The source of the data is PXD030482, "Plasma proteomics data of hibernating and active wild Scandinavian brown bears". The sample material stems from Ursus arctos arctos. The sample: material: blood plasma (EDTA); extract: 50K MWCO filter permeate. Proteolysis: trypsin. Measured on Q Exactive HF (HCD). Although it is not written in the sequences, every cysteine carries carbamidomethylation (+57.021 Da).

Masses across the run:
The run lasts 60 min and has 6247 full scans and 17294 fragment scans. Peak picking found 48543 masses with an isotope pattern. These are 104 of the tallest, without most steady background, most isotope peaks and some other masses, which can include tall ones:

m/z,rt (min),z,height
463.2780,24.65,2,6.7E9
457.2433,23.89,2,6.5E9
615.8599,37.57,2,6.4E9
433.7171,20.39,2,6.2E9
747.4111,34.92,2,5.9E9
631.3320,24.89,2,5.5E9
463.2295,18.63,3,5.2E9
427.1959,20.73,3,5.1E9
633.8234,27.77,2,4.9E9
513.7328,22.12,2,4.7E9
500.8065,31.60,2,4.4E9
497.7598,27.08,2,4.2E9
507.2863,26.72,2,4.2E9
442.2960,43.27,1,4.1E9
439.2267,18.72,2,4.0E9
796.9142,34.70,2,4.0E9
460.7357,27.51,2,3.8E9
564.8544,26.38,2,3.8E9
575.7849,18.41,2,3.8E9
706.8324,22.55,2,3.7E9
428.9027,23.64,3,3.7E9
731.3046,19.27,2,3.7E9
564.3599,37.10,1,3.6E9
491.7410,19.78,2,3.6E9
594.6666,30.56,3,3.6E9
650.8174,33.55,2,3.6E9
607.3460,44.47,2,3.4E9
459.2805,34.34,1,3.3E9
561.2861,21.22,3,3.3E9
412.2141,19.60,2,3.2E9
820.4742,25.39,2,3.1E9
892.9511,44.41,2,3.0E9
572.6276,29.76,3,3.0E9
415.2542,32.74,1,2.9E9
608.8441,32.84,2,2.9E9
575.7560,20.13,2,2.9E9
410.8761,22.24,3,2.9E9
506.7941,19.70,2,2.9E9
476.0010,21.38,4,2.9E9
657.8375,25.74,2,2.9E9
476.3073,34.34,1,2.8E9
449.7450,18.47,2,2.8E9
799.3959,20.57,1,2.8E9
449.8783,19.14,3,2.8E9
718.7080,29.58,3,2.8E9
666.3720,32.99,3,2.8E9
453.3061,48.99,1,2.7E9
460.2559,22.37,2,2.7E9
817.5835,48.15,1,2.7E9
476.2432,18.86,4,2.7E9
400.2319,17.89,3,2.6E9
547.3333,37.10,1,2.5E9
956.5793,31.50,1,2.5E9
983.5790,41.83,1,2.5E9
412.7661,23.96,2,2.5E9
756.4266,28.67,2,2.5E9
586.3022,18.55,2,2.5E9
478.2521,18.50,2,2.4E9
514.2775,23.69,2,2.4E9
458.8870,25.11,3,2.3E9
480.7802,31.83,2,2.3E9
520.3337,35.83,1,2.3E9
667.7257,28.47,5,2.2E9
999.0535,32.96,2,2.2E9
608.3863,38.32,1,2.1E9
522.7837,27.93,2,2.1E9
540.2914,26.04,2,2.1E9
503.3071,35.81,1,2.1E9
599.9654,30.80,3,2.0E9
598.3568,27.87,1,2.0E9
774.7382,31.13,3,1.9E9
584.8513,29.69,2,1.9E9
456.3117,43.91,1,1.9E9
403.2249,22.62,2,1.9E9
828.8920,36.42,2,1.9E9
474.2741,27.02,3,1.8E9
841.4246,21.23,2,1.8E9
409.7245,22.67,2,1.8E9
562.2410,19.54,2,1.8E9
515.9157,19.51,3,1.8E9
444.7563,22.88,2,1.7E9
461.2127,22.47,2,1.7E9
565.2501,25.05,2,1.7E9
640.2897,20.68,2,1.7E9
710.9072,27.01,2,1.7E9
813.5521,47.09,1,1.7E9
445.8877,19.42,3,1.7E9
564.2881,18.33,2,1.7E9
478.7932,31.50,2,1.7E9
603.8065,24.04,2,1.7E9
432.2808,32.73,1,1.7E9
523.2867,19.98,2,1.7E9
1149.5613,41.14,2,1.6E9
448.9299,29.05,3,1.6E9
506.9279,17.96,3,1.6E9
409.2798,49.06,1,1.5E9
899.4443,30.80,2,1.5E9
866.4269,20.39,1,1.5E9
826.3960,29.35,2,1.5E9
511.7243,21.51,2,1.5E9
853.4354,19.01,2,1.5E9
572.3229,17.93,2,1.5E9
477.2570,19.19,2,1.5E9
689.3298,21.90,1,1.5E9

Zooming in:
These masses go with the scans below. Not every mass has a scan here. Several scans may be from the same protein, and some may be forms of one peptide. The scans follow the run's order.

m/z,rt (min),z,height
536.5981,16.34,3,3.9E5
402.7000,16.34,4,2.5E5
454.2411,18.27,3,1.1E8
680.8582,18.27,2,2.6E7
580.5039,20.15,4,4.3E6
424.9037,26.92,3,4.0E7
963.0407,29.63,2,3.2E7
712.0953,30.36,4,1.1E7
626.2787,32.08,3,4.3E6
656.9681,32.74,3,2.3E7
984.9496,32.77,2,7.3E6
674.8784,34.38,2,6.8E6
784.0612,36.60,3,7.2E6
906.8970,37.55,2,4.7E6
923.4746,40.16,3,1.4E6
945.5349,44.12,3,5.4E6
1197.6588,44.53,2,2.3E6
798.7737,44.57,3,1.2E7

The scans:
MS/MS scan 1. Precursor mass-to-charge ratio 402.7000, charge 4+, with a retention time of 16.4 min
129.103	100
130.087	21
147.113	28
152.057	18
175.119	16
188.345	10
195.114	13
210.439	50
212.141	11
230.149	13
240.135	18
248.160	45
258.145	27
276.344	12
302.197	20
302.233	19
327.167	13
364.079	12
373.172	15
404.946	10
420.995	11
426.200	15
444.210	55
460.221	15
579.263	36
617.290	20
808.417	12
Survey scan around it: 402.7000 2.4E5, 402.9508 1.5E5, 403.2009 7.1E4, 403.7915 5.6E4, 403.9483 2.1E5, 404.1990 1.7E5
What each peak is:
* 147.113 = y1 +K
* 248.160 = y2 +T
* 579.263 = y5 +DSE
* 258.145 = b2 +KE
* 373.172 = b3 +D
* 444.210 = b4 +A
* 129.103 = y1-H2O
* 130.087 = y1-NH3
* 460.221 = y8-H2O^2
* 240.135 = b2-H2O
* 426.200 = b4-H2O
* 327.167 = b6-H2O^2
* 230.149 = a2
Candidate sequences:
  KEDALNETKDSETK [0.99]
From: Clusterin (CLU, A0A8M1FGB0, Ursus maritimus)

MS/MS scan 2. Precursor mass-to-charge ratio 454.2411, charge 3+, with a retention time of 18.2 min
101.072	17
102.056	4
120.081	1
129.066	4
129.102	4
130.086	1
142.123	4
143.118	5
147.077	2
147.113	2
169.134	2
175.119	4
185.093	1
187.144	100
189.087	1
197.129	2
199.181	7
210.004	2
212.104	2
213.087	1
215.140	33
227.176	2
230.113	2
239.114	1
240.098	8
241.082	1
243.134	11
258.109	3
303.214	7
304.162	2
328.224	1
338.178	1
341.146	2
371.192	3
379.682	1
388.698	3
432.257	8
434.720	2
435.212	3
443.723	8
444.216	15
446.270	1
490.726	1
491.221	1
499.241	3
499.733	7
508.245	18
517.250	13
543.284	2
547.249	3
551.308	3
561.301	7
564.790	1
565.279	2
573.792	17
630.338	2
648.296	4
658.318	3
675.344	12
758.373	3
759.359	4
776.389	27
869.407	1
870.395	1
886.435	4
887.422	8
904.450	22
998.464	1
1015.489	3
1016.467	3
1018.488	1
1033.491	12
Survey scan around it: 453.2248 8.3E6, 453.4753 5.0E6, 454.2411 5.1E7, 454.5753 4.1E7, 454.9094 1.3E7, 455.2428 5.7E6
What each peak is:
* 147.113 = y1 +K
* 303.214 = y2 +R
* 432.257 = y3 +E
* 561.301 = y4 +E
* 675.344 = y5 +N
* 338.178 = y5^2
* 776.389 = y6 +T
* 388.698 = y6^2
* 904.450 = y7 +Q
* 1033.491 = y8 +E
* 517.250 = y8^2
* 573.792 = y9^2 +I
* 630.338 = y10^2 +L
* 215.140 = b2 +TL
* 328.224 = b3 +I
* 129.102 = y1-H2O
* 130.086 = y1-NH3
* 543.284 = y4-H2O
* 658.318 = y5-NH3
* 758.373 = y6-H2O
* 759.359 = y6-NH3
* 886.435 = y7-H2O
* 887.422 = y7-NH3
* 443.723 = y7-H2O^2
* 444.216 = y7-NH3^2
* 1015.489 = y8-H2O
* 1016.467 = y8-NH3
* 508.245 = y8-H2O^2
* 564.790 = y9-H2O^2
* 565.279 = y9-NH3^2
* 197.129 = b2-H2O
* 187.144 = a2
* 199.181 = int LI-CO
* 212.104 = int QT-H2O
* 227.176 = int LI
* 230.113 = int QT
* 240.098 = int EQ-H2O
* 243.134 = int IE
* 258.109 = int EQ
* 371.192 = int IEQ
* 101.072 = Imm-Q
* 102.056 = Imm-E
Candidate sequences:
  TLIEQTNEERK [0.99]
From: Clusterin (CLU, A0A8M1FGB0, Ursus maritimus)

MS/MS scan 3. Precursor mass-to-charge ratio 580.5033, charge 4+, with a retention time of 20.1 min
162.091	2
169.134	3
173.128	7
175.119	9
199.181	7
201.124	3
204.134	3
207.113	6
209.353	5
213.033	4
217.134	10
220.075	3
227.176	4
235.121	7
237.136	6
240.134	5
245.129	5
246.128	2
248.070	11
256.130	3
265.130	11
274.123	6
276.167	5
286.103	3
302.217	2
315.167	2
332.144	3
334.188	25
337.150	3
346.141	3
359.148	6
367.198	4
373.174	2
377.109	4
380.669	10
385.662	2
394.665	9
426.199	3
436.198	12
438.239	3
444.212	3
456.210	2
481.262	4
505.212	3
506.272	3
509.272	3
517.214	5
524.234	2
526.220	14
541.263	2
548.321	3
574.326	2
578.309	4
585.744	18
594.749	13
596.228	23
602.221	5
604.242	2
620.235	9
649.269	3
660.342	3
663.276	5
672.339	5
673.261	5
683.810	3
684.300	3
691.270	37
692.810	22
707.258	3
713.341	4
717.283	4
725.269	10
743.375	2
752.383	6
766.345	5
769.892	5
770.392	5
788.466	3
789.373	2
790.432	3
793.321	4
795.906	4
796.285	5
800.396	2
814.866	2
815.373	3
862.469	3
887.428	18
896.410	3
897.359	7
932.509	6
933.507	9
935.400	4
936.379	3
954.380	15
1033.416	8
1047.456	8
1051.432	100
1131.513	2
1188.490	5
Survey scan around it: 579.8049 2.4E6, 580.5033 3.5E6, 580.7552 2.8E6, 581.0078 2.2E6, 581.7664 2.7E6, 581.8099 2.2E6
What each peak is:
* 175.119 = y1 +R
* 276.167 = y2 +T
* 436.198 = y3 +C
* 596.228 = y4 +C
* 725.269 = y5 +E
* 897.359 = y7 +TA
* 954.380 = y8 +G
* 1051.432 = y9 +P
* 526.220 = y9^2
* 1188.490 = y10 +H
* 594.749 = y10^2
* 692.810 = y12^2 +PV
* 766.345 = y13^2 +F
* 814.866 = y14^2 +P
* 248.070 = b2 +SC
* 377.109 = b3 +E
* 505.212 = b4 +K
* 620.235 = b5 +D
* 691.270 = b6 +A
* 346.141 = b6^2
* 394.665 = b7^2 +P
* 935.400 = b8 +F
* 1131.513 = b10 +PV
* 707.258 = y5-H2O
* 1033.416 = y9-H2O
* 517.214 = y9-H2O^2
* 585.744 = y10-H2O^2
* 683.810 = y12-H2O^2
* 684.300 = y12-NH3^2
* 602.221 = b5-H2O
* 673.261 = b6-H2O
* 385.662 = b7-H2O^2
* 220.075 = a2
* 663.276 = a6
* 217.134 = int PF-CO
* 235.121 = int HP
* 237.136 = int VH
* 245.129 = int PF
* 256.130 = int PGT
* 315.167 = int KDA
* 334.188 = int PVH
* 373.174 = int EKD
* 444.212 = int EKDA
* 456.210 = int PGTAE
* 578.309 = int PFPVH
* 815.373 = y14^2 iso1
Candidate sequences:
  SCEKDAPFPVHPGTAECCTR [0.99]
From: Vitamin D-binding protein (GC, A0A452TH18, Ursus maritimus)
Likely also present: ICSQYAAYGK (2+, m/z 580.77): y2 204.134, b2 274.123, y3 367.198, y5 509.272, y6 672.339, y7 800.396, y8 887.428, y9 1047.456

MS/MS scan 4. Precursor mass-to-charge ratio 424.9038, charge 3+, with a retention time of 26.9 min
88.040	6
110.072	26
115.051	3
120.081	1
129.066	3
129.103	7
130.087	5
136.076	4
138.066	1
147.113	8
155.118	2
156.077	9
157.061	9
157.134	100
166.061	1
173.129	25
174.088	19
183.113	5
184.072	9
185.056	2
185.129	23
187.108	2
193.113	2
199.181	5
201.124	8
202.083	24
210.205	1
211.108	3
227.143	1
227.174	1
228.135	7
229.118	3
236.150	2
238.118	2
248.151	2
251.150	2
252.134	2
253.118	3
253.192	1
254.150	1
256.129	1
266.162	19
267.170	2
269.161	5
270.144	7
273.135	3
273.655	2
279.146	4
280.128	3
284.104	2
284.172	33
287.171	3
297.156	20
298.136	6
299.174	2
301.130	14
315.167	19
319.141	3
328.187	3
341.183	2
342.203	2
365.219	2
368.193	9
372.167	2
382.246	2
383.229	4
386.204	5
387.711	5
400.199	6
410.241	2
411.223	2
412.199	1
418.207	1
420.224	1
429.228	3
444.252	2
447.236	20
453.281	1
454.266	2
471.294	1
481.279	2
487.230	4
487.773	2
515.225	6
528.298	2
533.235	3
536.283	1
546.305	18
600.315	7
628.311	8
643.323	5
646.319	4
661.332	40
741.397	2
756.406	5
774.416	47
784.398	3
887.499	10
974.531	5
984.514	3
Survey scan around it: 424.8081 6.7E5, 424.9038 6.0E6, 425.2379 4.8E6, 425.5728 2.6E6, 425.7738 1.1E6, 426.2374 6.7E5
What each peak is: no assignments
Candidate sequences: no reliable match

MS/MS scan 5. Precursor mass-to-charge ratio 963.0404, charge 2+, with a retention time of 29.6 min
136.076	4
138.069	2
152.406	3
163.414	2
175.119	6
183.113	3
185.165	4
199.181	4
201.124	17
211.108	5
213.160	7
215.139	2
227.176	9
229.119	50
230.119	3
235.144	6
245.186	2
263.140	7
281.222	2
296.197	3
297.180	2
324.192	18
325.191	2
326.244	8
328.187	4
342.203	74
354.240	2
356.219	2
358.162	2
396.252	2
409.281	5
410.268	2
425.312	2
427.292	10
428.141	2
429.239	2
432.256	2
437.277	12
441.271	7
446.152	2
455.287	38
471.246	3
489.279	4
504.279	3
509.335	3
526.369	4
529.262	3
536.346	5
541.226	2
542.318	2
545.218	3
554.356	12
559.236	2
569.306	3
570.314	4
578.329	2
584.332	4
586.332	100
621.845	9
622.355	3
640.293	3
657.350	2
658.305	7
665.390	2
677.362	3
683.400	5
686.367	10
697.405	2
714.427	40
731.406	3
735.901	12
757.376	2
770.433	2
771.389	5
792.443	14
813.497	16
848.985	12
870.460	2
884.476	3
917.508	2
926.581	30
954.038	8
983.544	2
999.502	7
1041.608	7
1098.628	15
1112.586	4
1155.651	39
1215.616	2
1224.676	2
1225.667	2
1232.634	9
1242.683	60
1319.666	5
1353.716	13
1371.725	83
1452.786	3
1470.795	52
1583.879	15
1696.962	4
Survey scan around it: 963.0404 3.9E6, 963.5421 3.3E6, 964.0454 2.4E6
What each peak is:
* 175.119 = y1 +R
* 1242.683 = y11
* 621.845 = y11^2
* 1470.795 = y13 +LD
* 735.901 = y13^2
* 1583.879 = y14 +L
* 792.443 = y14^2
* 213.160 = b2 +LV
* 342.203 = b3 +Q(+0.98)
* 455.287 = b4 +L
* 683.400 = b6 +LD
* 1224.676 = y11-H2O
* 1225.667 = y11-NH3
* 1452.786 = y13-H2O
* 324.192 = b3-H2O
* 437.277 = b4-H2O
* 665.390 = b6-H2O
* 185.165 = a2
* 427.292 = a4
* 954.038 = parent-H2O^2
* 356.219 = int Q(+0.98)LL
* 471.246 = int Q(+0.98)LLD
Candidate sequences:
  LVQ(+0.98)LLDLAQEKVDVANR [0.60]
From: Periplakin (PPL, A0A452RP22, Ursus americanus), if the peptide is right

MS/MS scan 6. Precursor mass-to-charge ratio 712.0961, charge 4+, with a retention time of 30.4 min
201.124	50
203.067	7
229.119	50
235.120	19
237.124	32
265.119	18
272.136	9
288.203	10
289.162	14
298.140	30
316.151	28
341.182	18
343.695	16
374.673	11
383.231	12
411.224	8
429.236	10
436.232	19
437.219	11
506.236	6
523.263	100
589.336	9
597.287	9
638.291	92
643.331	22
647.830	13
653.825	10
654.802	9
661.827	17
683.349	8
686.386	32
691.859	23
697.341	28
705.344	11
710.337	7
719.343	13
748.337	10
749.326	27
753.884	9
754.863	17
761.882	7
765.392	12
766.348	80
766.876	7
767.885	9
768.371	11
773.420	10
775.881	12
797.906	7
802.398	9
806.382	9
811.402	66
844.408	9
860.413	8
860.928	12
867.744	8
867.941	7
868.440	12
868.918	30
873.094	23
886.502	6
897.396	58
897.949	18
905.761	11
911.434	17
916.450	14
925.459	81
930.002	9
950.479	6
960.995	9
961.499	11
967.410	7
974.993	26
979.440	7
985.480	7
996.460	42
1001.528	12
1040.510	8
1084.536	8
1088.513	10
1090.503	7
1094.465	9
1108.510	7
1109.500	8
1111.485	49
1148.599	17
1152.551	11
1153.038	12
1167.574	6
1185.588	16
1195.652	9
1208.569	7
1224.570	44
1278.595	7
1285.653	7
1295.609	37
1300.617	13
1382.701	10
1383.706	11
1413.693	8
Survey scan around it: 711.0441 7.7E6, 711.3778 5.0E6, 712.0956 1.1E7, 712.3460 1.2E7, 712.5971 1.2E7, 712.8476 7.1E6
What each peak is:
* 289.162 = y2 +NR
* 436.232 = y3 +F
* 523.263 = y4 +S
* 638.291 = y5 +D
* 766.348 = y6 +Q
* 897.396 = y7 +M
* 996.460 = y8 +V
* 1111.485 = y9 +D
* 1224.570 = y10 +L
* 1295.609 = y11 +A
* 597.287 = y15^3
* 806.382 = y20^3
* 873.094 = y22^3 +SL
* 911.434 = y23^3 +D
* 229.119 = b2 +ID
* 316.151 = b3 +S
* 429.236 = b4 +L
* 1413.693 = b12
* 775.881 = b13^2 +H
* 811.402 = b14^2 +A
* 867.941 = b15^2 +L
* 925.459 = b16^2 +D
* 974.993 = b17^2 +V
* 1040.510 = b18^2 +M
* 272.136 = y2-NH3
* 506.236 = y4-NH3
* 748.337 = y6-H2O
* 749.326 = y6-NH3
* 374.673 = y6-H2O^2
* 979.440 = y8-NH3
* 1094.465 = y9-NH3
* 1300.617 = y22-NH3^2
* 298.140 = b3-H2O
* 411.224 = b4-H2O
* 1167.574 = b10-NH3
* 647.830 = b11-H2O^2
* 766.876 = b13-H2O^2
* 802.398 = b14-H2O^2
* 916.450 = b16-H2O^2
* 201.124 = a2
* 203.067 = int DS
* 437.219 = int HALD
* 868.440 = b15^2 iso1
Candidate sequences:
  IDSLLENDRQQTHALDVMQDSFNR [0.99]
From: Clusterin (CLU, A0A8M1FGB0, Ursus maritimus)

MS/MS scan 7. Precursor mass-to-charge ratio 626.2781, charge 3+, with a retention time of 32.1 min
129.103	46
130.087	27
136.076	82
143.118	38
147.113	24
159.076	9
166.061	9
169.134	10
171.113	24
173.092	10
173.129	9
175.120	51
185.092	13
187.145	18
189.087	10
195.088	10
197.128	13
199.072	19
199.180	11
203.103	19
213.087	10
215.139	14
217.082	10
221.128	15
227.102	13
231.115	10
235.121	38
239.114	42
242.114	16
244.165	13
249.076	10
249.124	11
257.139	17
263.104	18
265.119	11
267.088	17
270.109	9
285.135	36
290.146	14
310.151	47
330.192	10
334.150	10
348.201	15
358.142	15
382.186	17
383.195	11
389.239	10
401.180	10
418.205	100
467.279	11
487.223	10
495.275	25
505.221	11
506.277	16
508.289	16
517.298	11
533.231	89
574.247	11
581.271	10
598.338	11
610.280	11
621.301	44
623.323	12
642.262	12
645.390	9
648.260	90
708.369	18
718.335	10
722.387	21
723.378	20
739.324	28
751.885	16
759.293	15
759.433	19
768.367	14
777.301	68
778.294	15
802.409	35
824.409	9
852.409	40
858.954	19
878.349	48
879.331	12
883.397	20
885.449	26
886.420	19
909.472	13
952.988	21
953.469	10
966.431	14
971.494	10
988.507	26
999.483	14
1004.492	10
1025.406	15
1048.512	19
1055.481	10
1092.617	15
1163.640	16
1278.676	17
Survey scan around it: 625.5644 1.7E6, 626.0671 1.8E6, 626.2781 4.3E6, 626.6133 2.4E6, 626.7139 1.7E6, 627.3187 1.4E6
What each peak is:
* 175.120 = y1 +R
* 290.146 = y2 +D
* 418.205 = y3 +Q
* 533.231 = y4 +N(+0.98)
* 648.260 = y5 +D
* 777.301 = y6 +E
* 878.349 = y7 +T
* 1025.406 = y8 +F
* 348.201 = b3 +LPH
* 495.275 = b4 +F
* 723.378 = b6 +PM
* 852.409 = b7 +E
* 999.483 = b8 +F
* 401.180 = y3-NH3
* 759.293 = y6-H2O
* 330.192 = b3-H2O
* 467.279 = a4
* 824.409 = a7
* 358.142 = int PME
* 382.186 = int PHF
* 610.280 = int PHFPM
* 739.324 = int PHFPME
Candidate sequences:
  LPHFPMEFTEDN(+0.98)QDR [0.98]
From: Clusterin (CLU, A0A8M1FGB0, Ursus maritimus)

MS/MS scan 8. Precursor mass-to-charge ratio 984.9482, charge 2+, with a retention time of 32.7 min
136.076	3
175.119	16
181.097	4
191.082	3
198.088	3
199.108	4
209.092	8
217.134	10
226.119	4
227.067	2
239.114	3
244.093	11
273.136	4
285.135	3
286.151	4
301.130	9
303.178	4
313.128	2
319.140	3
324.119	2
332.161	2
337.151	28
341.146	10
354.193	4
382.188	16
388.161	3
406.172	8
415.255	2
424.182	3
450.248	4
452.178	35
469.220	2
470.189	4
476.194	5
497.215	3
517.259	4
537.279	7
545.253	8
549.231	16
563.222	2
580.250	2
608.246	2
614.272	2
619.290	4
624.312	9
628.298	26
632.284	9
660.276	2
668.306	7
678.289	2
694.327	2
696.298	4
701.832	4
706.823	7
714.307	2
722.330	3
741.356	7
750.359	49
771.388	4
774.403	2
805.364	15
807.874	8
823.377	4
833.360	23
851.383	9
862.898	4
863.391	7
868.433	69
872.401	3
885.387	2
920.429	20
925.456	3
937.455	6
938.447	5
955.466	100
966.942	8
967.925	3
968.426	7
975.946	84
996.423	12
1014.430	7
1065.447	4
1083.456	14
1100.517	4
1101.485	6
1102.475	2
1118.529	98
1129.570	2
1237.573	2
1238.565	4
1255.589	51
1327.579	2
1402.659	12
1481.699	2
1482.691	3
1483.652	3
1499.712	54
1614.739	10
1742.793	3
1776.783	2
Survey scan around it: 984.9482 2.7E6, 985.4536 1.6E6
What each peak is:
* 175.119 = y1 +R
* 303.178 = y2 +Q
* 450.248 = y3 +F
* 537.279 = y4 +S
* 624.312 = y5 +S
* 771.388 = y6 +F
* 868.433 = y7 +P
* 955.466 = y8 +S
* 1118.529 = y9 +Y
* 1255.589 = y10 +H
* 628.298 = y10^2
* 1402.659 = y11 +F
* 701.832 = y11^2
* 1499.712 = y12 +P
* 750.359 = y12^2
* 1614.739 = y13 +D
* 807.874 = y13^2
* 1742.793 = y14 +Q
* 920.429 = y15^2 +P
* 470.189 = b4
* 714.307 = b6 +PF
* 1014.430 = b8 +HY
* 286.151 = y2-NH3
* 937.455 = y8-H2O
* 938.447 = y8-NH3
* 1100.517 = y9-H2O
* 1237.573 = y10-H2O
* 1238.565 = y10-NH3
* 619.290 = y10-H2O^2
* 1481.699 = y12-H2O
* 1482.691 = y12-NH3
* 741.356 = y12-H2O^2
* 862.898 = y14-H2O^2
* 863.391 = y14-NH3^2
* 209.092 = b2-H2O
* 337.151 = b3-H2O
* 452.178 = b4-H2O
* 549.231 = b5-H2O
* 696.298 = b6-H2O
* 833.360 = b7-H2O
* 996.423 = b8-H2O
* 1083.456 = b9-H2O
* 1327.579 = b11-H2O
* 1776.783 = b15-H2O
* 199.108 = a2
* 975.946 = parent-H2O^2
* 226.119 = int PQ
* 244.093 = int QD
* 273.136 = int HY-CO
* 285.135 = int FH
* 301.130 = int HY
* 332.161 = int SPF
* 341.146 = int PQD
* 382.188 = int PFH
* 388.161 = int HYS
* 497.215 = int DPFH
* 545.253 = int PFHY
* 632.284 = int PFHYS
* 722.330 = int PQDPFH
* 136.076 = Imm-Y
Candidate sequences:
  EPQDPFHYSPFSSFQR [0.99]
From: Clusterin (CLU, A0A8M1FGB0, Ursus maritimus)

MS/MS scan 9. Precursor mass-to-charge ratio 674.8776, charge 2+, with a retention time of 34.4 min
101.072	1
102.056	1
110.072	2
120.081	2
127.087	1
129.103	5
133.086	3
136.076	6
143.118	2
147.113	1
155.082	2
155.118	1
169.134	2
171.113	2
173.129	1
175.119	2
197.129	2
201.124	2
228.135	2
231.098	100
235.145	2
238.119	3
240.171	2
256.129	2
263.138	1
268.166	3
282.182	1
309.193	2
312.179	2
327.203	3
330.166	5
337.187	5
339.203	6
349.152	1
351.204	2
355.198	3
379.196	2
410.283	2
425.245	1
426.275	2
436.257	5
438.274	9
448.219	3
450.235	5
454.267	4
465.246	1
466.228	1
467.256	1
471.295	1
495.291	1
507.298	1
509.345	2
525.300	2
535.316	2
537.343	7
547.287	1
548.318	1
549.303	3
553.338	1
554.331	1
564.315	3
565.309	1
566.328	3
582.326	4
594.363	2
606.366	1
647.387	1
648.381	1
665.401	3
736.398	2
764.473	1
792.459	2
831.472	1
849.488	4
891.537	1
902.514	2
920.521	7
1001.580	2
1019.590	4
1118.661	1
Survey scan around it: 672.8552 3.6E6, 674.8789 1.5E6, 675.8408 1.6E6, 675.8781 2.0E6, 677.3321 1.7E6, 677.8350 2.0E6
What each peak is: no assignments
Candidate sequences: not identified

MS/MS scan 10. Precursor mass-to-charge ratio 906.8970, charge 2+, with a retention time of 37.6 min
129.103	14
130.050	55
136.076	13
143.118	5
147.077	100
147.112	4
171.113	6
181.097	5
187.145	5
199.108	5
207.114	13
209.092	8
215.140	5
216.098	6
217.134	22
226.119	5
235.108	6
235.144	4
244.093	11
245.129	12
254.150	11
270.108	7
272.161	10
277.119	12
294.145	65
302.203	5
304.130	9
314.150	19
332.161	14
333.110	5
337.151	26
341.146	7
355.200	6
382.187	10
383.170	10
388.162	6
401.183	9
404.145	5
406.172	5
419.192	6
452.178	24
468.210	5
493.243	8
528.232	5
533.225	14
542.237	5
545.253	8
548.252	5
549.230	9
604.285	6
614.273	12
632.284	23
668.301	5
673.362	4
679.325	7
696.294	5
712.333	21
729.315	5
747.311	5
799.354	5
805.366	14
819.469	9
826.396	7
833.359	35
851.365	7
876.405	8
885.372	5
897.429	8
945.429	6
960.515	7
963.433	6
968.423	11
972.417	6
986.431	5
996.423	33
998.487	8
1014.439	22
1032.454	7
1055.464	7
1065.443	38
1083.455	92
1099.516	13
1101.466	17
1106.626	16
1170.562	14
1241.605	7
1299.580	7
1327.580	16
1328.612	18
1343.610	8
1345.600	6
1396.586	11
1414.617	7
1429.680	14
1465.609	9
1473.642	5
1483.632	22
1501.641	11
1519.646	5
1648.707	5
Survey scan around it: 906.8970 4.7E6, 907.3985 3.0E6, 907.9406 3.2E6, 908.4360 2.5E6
Relative to scan 8, the neutral mass is about 156.10 Da lighter. Recurring here: that scan's b8. Shifted by that mass: that scan's y2 to 147.077 (y1 here), y3 to 294.145 (y2 here), y5 to 468.210 (y4 here), y7 to 712.333 (y6 here), y8 to 799.354 (y7 here).
What each peak is:
* 147.077 = y1 +Q
* 294.145 = y2 +F
* 468.210 = y4 +SS
* 712.333 = y6 +PF
* 799.354 = y7 +S
* 1343.610 = y11
* 851.365 = b7
* 1014.439 = b8 +Y
* 1101.466 = b9 +S
* 1345.600 = b11 +PF
* 1519.646 = b13 +SS
* 130.050 = y1-NH3
* 277.119 = y2-NH3
* 209.092 = b2-H2O
* 337.151 = b3-H2O
* 452.178 = b4-H2O
* 549.230 = b5-H2O
* 696.294 = b6-H2O
* 833.359 = b7-H2O
* 996.423 = b8-H2O
* 1083.455 = b9-H2O
* 542.237 = b9-H2O^2
* 1327.580 = b11-H2O
* 1414.617 = b12-H2O
* 1501.641 = b13-H2O
* 1648.707 = b14-H2O
* 199.108 = a2
* 207.114 = int FS-CO
* 216.098 = int QD-CO
* 217.134 = int PF-CO
* 226.119 = int PQ
* 235.108 = int FS
* 244.093 = int QD
* 245.129 = int PF
* 314.150 = int SPF-H2O
* 332.161 = int SPF
* 341.146 = int PQD
* 382.187 = int PFH
* 388.162 = int HYS
* 419.192 = int SPFS
* 545.253 = int PFHY
* 632.284 = int PFHYS
* 136.076 = Imm-Y
Candidate sequences:
  EPQDPFHYSPFSSFQ [0.99]
From: Clusterin (CLU, A0A8M1FGB0, Ursus maritimus)

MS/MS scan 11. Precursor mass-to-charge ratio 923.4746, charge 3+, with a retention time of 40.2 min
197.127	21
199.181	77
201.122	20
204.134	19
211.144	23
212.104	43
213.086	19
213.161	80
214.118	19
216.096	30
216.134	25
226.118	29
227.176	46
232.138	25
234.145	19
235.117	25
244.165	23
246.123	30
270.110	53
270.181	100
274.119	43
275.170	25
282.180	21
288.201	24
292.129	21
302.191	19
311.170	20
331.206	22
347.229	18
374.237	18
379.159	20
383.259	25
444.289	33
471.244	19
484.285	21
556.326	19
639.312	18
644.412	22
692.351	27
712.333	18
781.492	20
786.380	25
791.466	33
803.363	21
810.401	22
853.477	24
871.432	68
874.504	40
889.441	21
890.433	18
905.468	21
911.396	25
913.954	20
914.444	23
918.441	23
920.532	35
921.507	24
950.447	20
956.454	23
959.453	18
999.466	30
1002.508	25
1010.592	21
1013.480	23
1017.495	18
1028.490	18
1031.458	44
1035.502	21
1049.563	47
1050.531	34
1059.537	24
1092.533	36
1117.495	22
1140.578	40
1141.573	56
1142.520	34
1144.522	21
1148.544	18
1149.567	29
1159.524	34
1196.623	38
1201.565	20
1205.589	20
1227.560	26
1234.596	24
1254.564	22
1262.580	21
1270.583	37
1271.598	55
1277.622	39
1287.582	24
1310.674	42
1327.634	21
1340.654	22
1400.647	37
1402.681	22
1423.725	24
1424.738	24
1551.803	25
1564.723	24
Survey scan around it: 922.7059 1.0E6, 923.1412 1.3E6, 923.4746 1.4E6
What each peak is:
* 232.138 = y2 +GR
* 331.206 = y3 +V
* 444.289 = y4 +L
* 644.412 = y6 +SI
* 791.466 = y7 +F
* 920.532 = y8 +E
* 1049.563 = y9 +E
* 1196.623 = y10 +F
* 1310.674 = y11 +N
* 1551.803 = y13 +QL
* 1205.589 = y21^2
* 227.176 = b2 +IL
* 471.244 = b4 +ED
* 914.444 = b8
* 199.181 = a2
Candidate sequences:
  ILEDLDTNGDKQLNFEEFSILVGR picked at isotope +3 [0.98]
From: Protein S100 (S100A9, A0A452QGA2, Ursus americanus)

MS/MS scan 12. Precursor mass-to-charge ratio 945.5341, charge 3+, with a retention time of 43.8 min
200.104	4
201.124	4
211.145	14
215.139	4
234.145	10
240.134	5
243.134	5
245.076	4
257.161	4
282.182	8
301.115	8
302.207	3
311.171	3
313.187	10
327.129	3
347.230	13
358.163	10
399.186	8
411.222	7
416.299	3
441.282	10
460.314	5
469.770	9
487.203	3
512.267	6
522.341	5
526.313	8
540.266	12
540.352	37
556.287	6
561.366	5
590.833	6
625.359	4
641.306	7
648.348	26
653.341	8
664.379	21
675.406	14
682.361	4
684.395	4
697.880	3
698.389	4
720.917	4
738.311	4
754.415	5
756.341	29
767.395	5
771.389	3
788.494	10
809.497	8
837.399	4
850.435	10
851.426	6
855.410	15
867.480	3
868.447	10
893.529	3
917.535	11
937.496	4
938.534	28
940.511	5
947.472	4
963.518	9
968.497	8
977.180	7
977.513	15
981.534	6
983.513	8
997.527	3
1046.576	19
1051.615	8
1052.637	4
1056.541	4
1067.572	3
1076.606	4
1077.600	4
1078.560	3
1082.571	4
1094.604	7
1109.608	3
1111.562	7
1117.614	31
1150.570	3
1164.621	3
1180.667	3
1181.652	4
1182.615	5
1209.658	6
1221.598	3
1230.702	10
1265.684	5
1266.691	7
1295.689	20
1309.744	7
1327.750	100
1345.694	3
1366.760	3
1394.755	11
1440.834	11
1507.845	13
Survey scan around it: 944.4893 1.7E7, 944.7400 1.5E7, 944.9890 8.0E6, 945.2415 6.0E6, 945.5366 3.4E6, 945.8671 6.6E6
What each peak is:
* 234.145 = y2 +SK
* 347.230 = y3 +L
* 460.314 = y4 +I
* 561.366 = y5 +T
* 675.406 = y6 +N
* 788.494 = y7 +I
* 917.535 = y8 +E
* 1046.576 = y9 +E
* 1117.614 = y10 +A
* 1230.702 = y11 +L
* 1327.750 = y12 +P
* 664.379 = y12^2
* 1440.834 = y13 +L
* 720.917 = y13^2
* 313.187 = b3 +LAQ
* 441.282 = b4 +K
* 540.352 = b5 +V
* 809.497 = b8 +PTA
* 938.534 = b9 +E
* 469.770 = b9^2
* 1051.615 = b10 +L
* 526.313 = b10^2
* 1180.667 = b11 +E
* 590.833 = b11^2
* 1295.689 = b12 +D
* 648.348 = b12^2
* 1394.755 = b13 +V
* 697.880 = b13^2
* 1507.845 = b14 +L
* 1309.744 = y12-H2O
* 940.511 = y17-NH3^2
* 522.341 = b5-H2O
* 1366.760 = a13
* 200.104 = int AQ
* 201.124 = int LS
* 211.145 = int LP
* 215.139 = int TI
* 243.134 = int EL
* 245.076 = int ED
* 257.161 = int QK
* 282.182 = int PLA
* 358.163 = int LED
* 399.186 = int PTAE
* 411.222 = int PLAE
* 487.203 = int ELED
* 540.266 = int PLAEE
Candidate sequences:
  LAQKVPTAELEDVLPLAEEINTILSK [0.99]
From: Vitamin D-binding protein (GC, A0A452TH18, Ursus maritimus)

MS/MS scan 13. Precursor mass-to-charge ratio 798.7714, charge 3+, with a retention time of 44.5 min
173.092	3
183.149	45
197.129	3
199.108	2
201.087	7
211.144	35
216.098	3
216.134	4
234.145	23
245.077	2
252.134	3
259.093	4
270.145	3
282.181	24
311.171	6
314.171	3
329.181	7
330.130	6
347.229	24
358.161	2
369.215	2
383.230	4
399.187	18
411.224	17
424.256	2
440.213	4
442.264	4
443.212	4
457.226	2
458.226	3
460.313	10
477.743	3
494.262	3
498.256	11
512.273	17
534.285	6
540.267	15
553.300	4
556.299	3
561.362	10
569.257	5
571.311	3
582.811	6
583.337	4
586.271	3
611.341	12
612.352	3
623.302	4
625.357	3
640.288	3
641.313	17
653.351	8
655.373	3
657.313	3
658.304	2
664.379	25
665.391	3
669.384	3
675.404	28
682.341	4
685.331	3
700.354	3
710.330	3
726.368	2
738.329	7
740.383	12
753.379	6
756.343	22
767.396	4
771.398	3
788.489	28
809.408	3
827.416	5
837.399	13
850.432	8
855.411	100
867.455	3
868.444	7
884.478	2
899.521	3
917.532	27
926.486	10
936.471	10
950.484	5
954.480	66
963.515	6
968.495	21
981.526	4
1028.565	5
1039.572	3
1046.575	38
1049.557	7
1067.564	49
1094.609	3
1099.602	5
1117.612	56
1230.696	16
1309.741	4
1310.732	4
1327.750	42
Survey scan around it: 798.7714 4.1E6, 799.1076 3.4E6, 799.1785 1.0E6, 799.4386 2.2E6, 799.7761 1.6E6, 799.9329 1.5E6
Compared with scan 12, this peptide measures about 440.29 Da lighter. Shared peaks include that scan's y6, y7, y8, y9, y10, y11, y12 and y12^2. Shifted by that mass: that scan's b8 to 369.215 (b4 here), b9 to 498.256 (b5 here), b10 to 611.341 (b6 here), b11 to 740.383 (b7 here), b12 to 855.411 (b8 here).
What each peak is:
* 234.145 = y2 +SK
* 347.229 = y3 +L
* 460.313 = y4 +I
* 561.362 = y5 +T
* 675.404 = y6 +N
* 788.489 = y7 +I
* 917.532 = y8 +E
* 1046.575 = y9 +E
* 1117.612 = y10 +A
* 1230.696 = y11 +L
* 1327.750 = y12 +P
* 664.379 = y12^2
* 1099.602 = y20^2
* 197.129 = b2 +VP
* 369.215 = b4 +TA
* 498.256 = b5 +E
* 611.341 = b6 +L
* 740.383 = b7 +E
* 855.411 = b8 +D
* 954.480 = b9 +V
* 1067.564 = b10 +L
* 216.134 = y2-H2O
* 899.521 = y8-H2O
* 1028.565 = y9-H2O
* 1309.741 = y12-H2O
* 1310.732 = y12-NH3
* 655.373 = y12-H2O^2
* 837.399 = b8-H2O
* 936.471 = b9-H2O
* 1049.557 = b10-H2O
* 827.416 = a8
* 926.486 = a9
* 1039.572 = a10
* 173.092 = int TA
* 183.149 = int LP-CO
* 199.108 = int PT
* 201.087 = int AE
* 211.144 = int LP
* 216.098 = int NT
* 245.077 = int ED
* 252.134 = int PTA-H2O
* 259.093 = int EE
* 270.145 = int PTA
* 282.181 = int PLA
* 311.171 = int INT-H2O
* 314.171 = int AEL
* 329.181 = int INT
* 330.130 = int AEE
* 358.161 = int LED
* 399.187 = int PTAE
* 411.224 = int PLAE
* 442.264 = int INTI
* 443.212 = int AELE
* 457.226 = int LEDV
* 458.226 = int EINT
* 512.273 = int PTAEL
* 540.267 = int PLAEE
* 641.313 = int PTAELE
* 653.351 = int PLAEEI
Candidate sequences:
  VPTAELEDVLPLAEEINTILSK [0.99]
From: Vitamin D-binding protein (GC, A0A452TH18, Ursus maritimus)

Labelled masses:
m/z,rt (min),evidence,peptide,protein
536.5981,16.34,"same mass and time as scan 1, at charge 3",KEDALNETKDSETK,CLU
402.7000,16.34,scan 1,KEDALNETKDSETK,CLU
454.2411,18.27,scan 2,TLIEQTNEERK,CLU
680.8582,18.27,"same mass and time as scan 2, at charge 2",TLIEQTNEERK,CLU
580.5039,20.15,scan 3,SCEKDAPFPVHPGTAECCTR,Vitamin D-binding protein (A0A452TH18)
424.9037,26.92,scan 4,unlabelled,-
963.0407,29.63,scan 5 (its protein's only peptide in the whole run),LVQ(+0.98)LLDLAQEKVDVANR (uncertain),"PPL, if the peptide is right (rests on one peptide)"
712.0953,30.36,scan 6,IDSLLENDRQQTHALDVMQDSFNR,CLU
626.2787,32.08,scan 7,LPHFPMEFTEDN(+0.98)QDR,CLU
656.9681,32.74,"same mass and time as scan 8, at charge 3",EPQDPFHYSPFSSFQR,CLU
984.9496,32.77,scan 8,EPQDPFHYSPFSSFQR,CLU
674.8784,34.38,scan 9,unlabelled,-
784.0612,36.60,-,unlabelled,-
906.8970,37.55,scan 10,EPQDPFHYSPFSSFQ,CLU
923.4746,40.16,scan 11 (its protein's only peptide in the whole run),ILEDLDTNGDKQLNFEEFSILVGR picked at isotope +3,S100A9 (rests on one peptide)
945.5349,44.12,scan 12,LAQKVPTAELEDVLPLAEEINTILSK,Vitamin D-binding protein (A0A452TH18)
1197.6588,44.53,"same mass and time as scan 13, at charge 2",VPTAELEDVLPLAEEINTILSK,Vitamin D-binding protein (A0A452TH18)
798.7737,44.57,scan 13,VPTAELEDVLPLAEEINTILSK,Vitamin D-binding protein (A0A452TH18)

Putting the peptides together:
- Scans 1, 2, 6, 7, 8 and 10: 6 peptides of Clusterin (CLU, A0A8M1FGB0, Ursus maritimus). These scans cover residues 87-97, 110-123, 188-211, 228-243 and 294-308 of its 475 residues.
- Scans 3, 12 and 13: 3 peptides of Vitamin D-binding protein (GC, A0A452TH18, Ursus maritimus). These scans cover residues 182-201 and 326-351 of its 561 residues.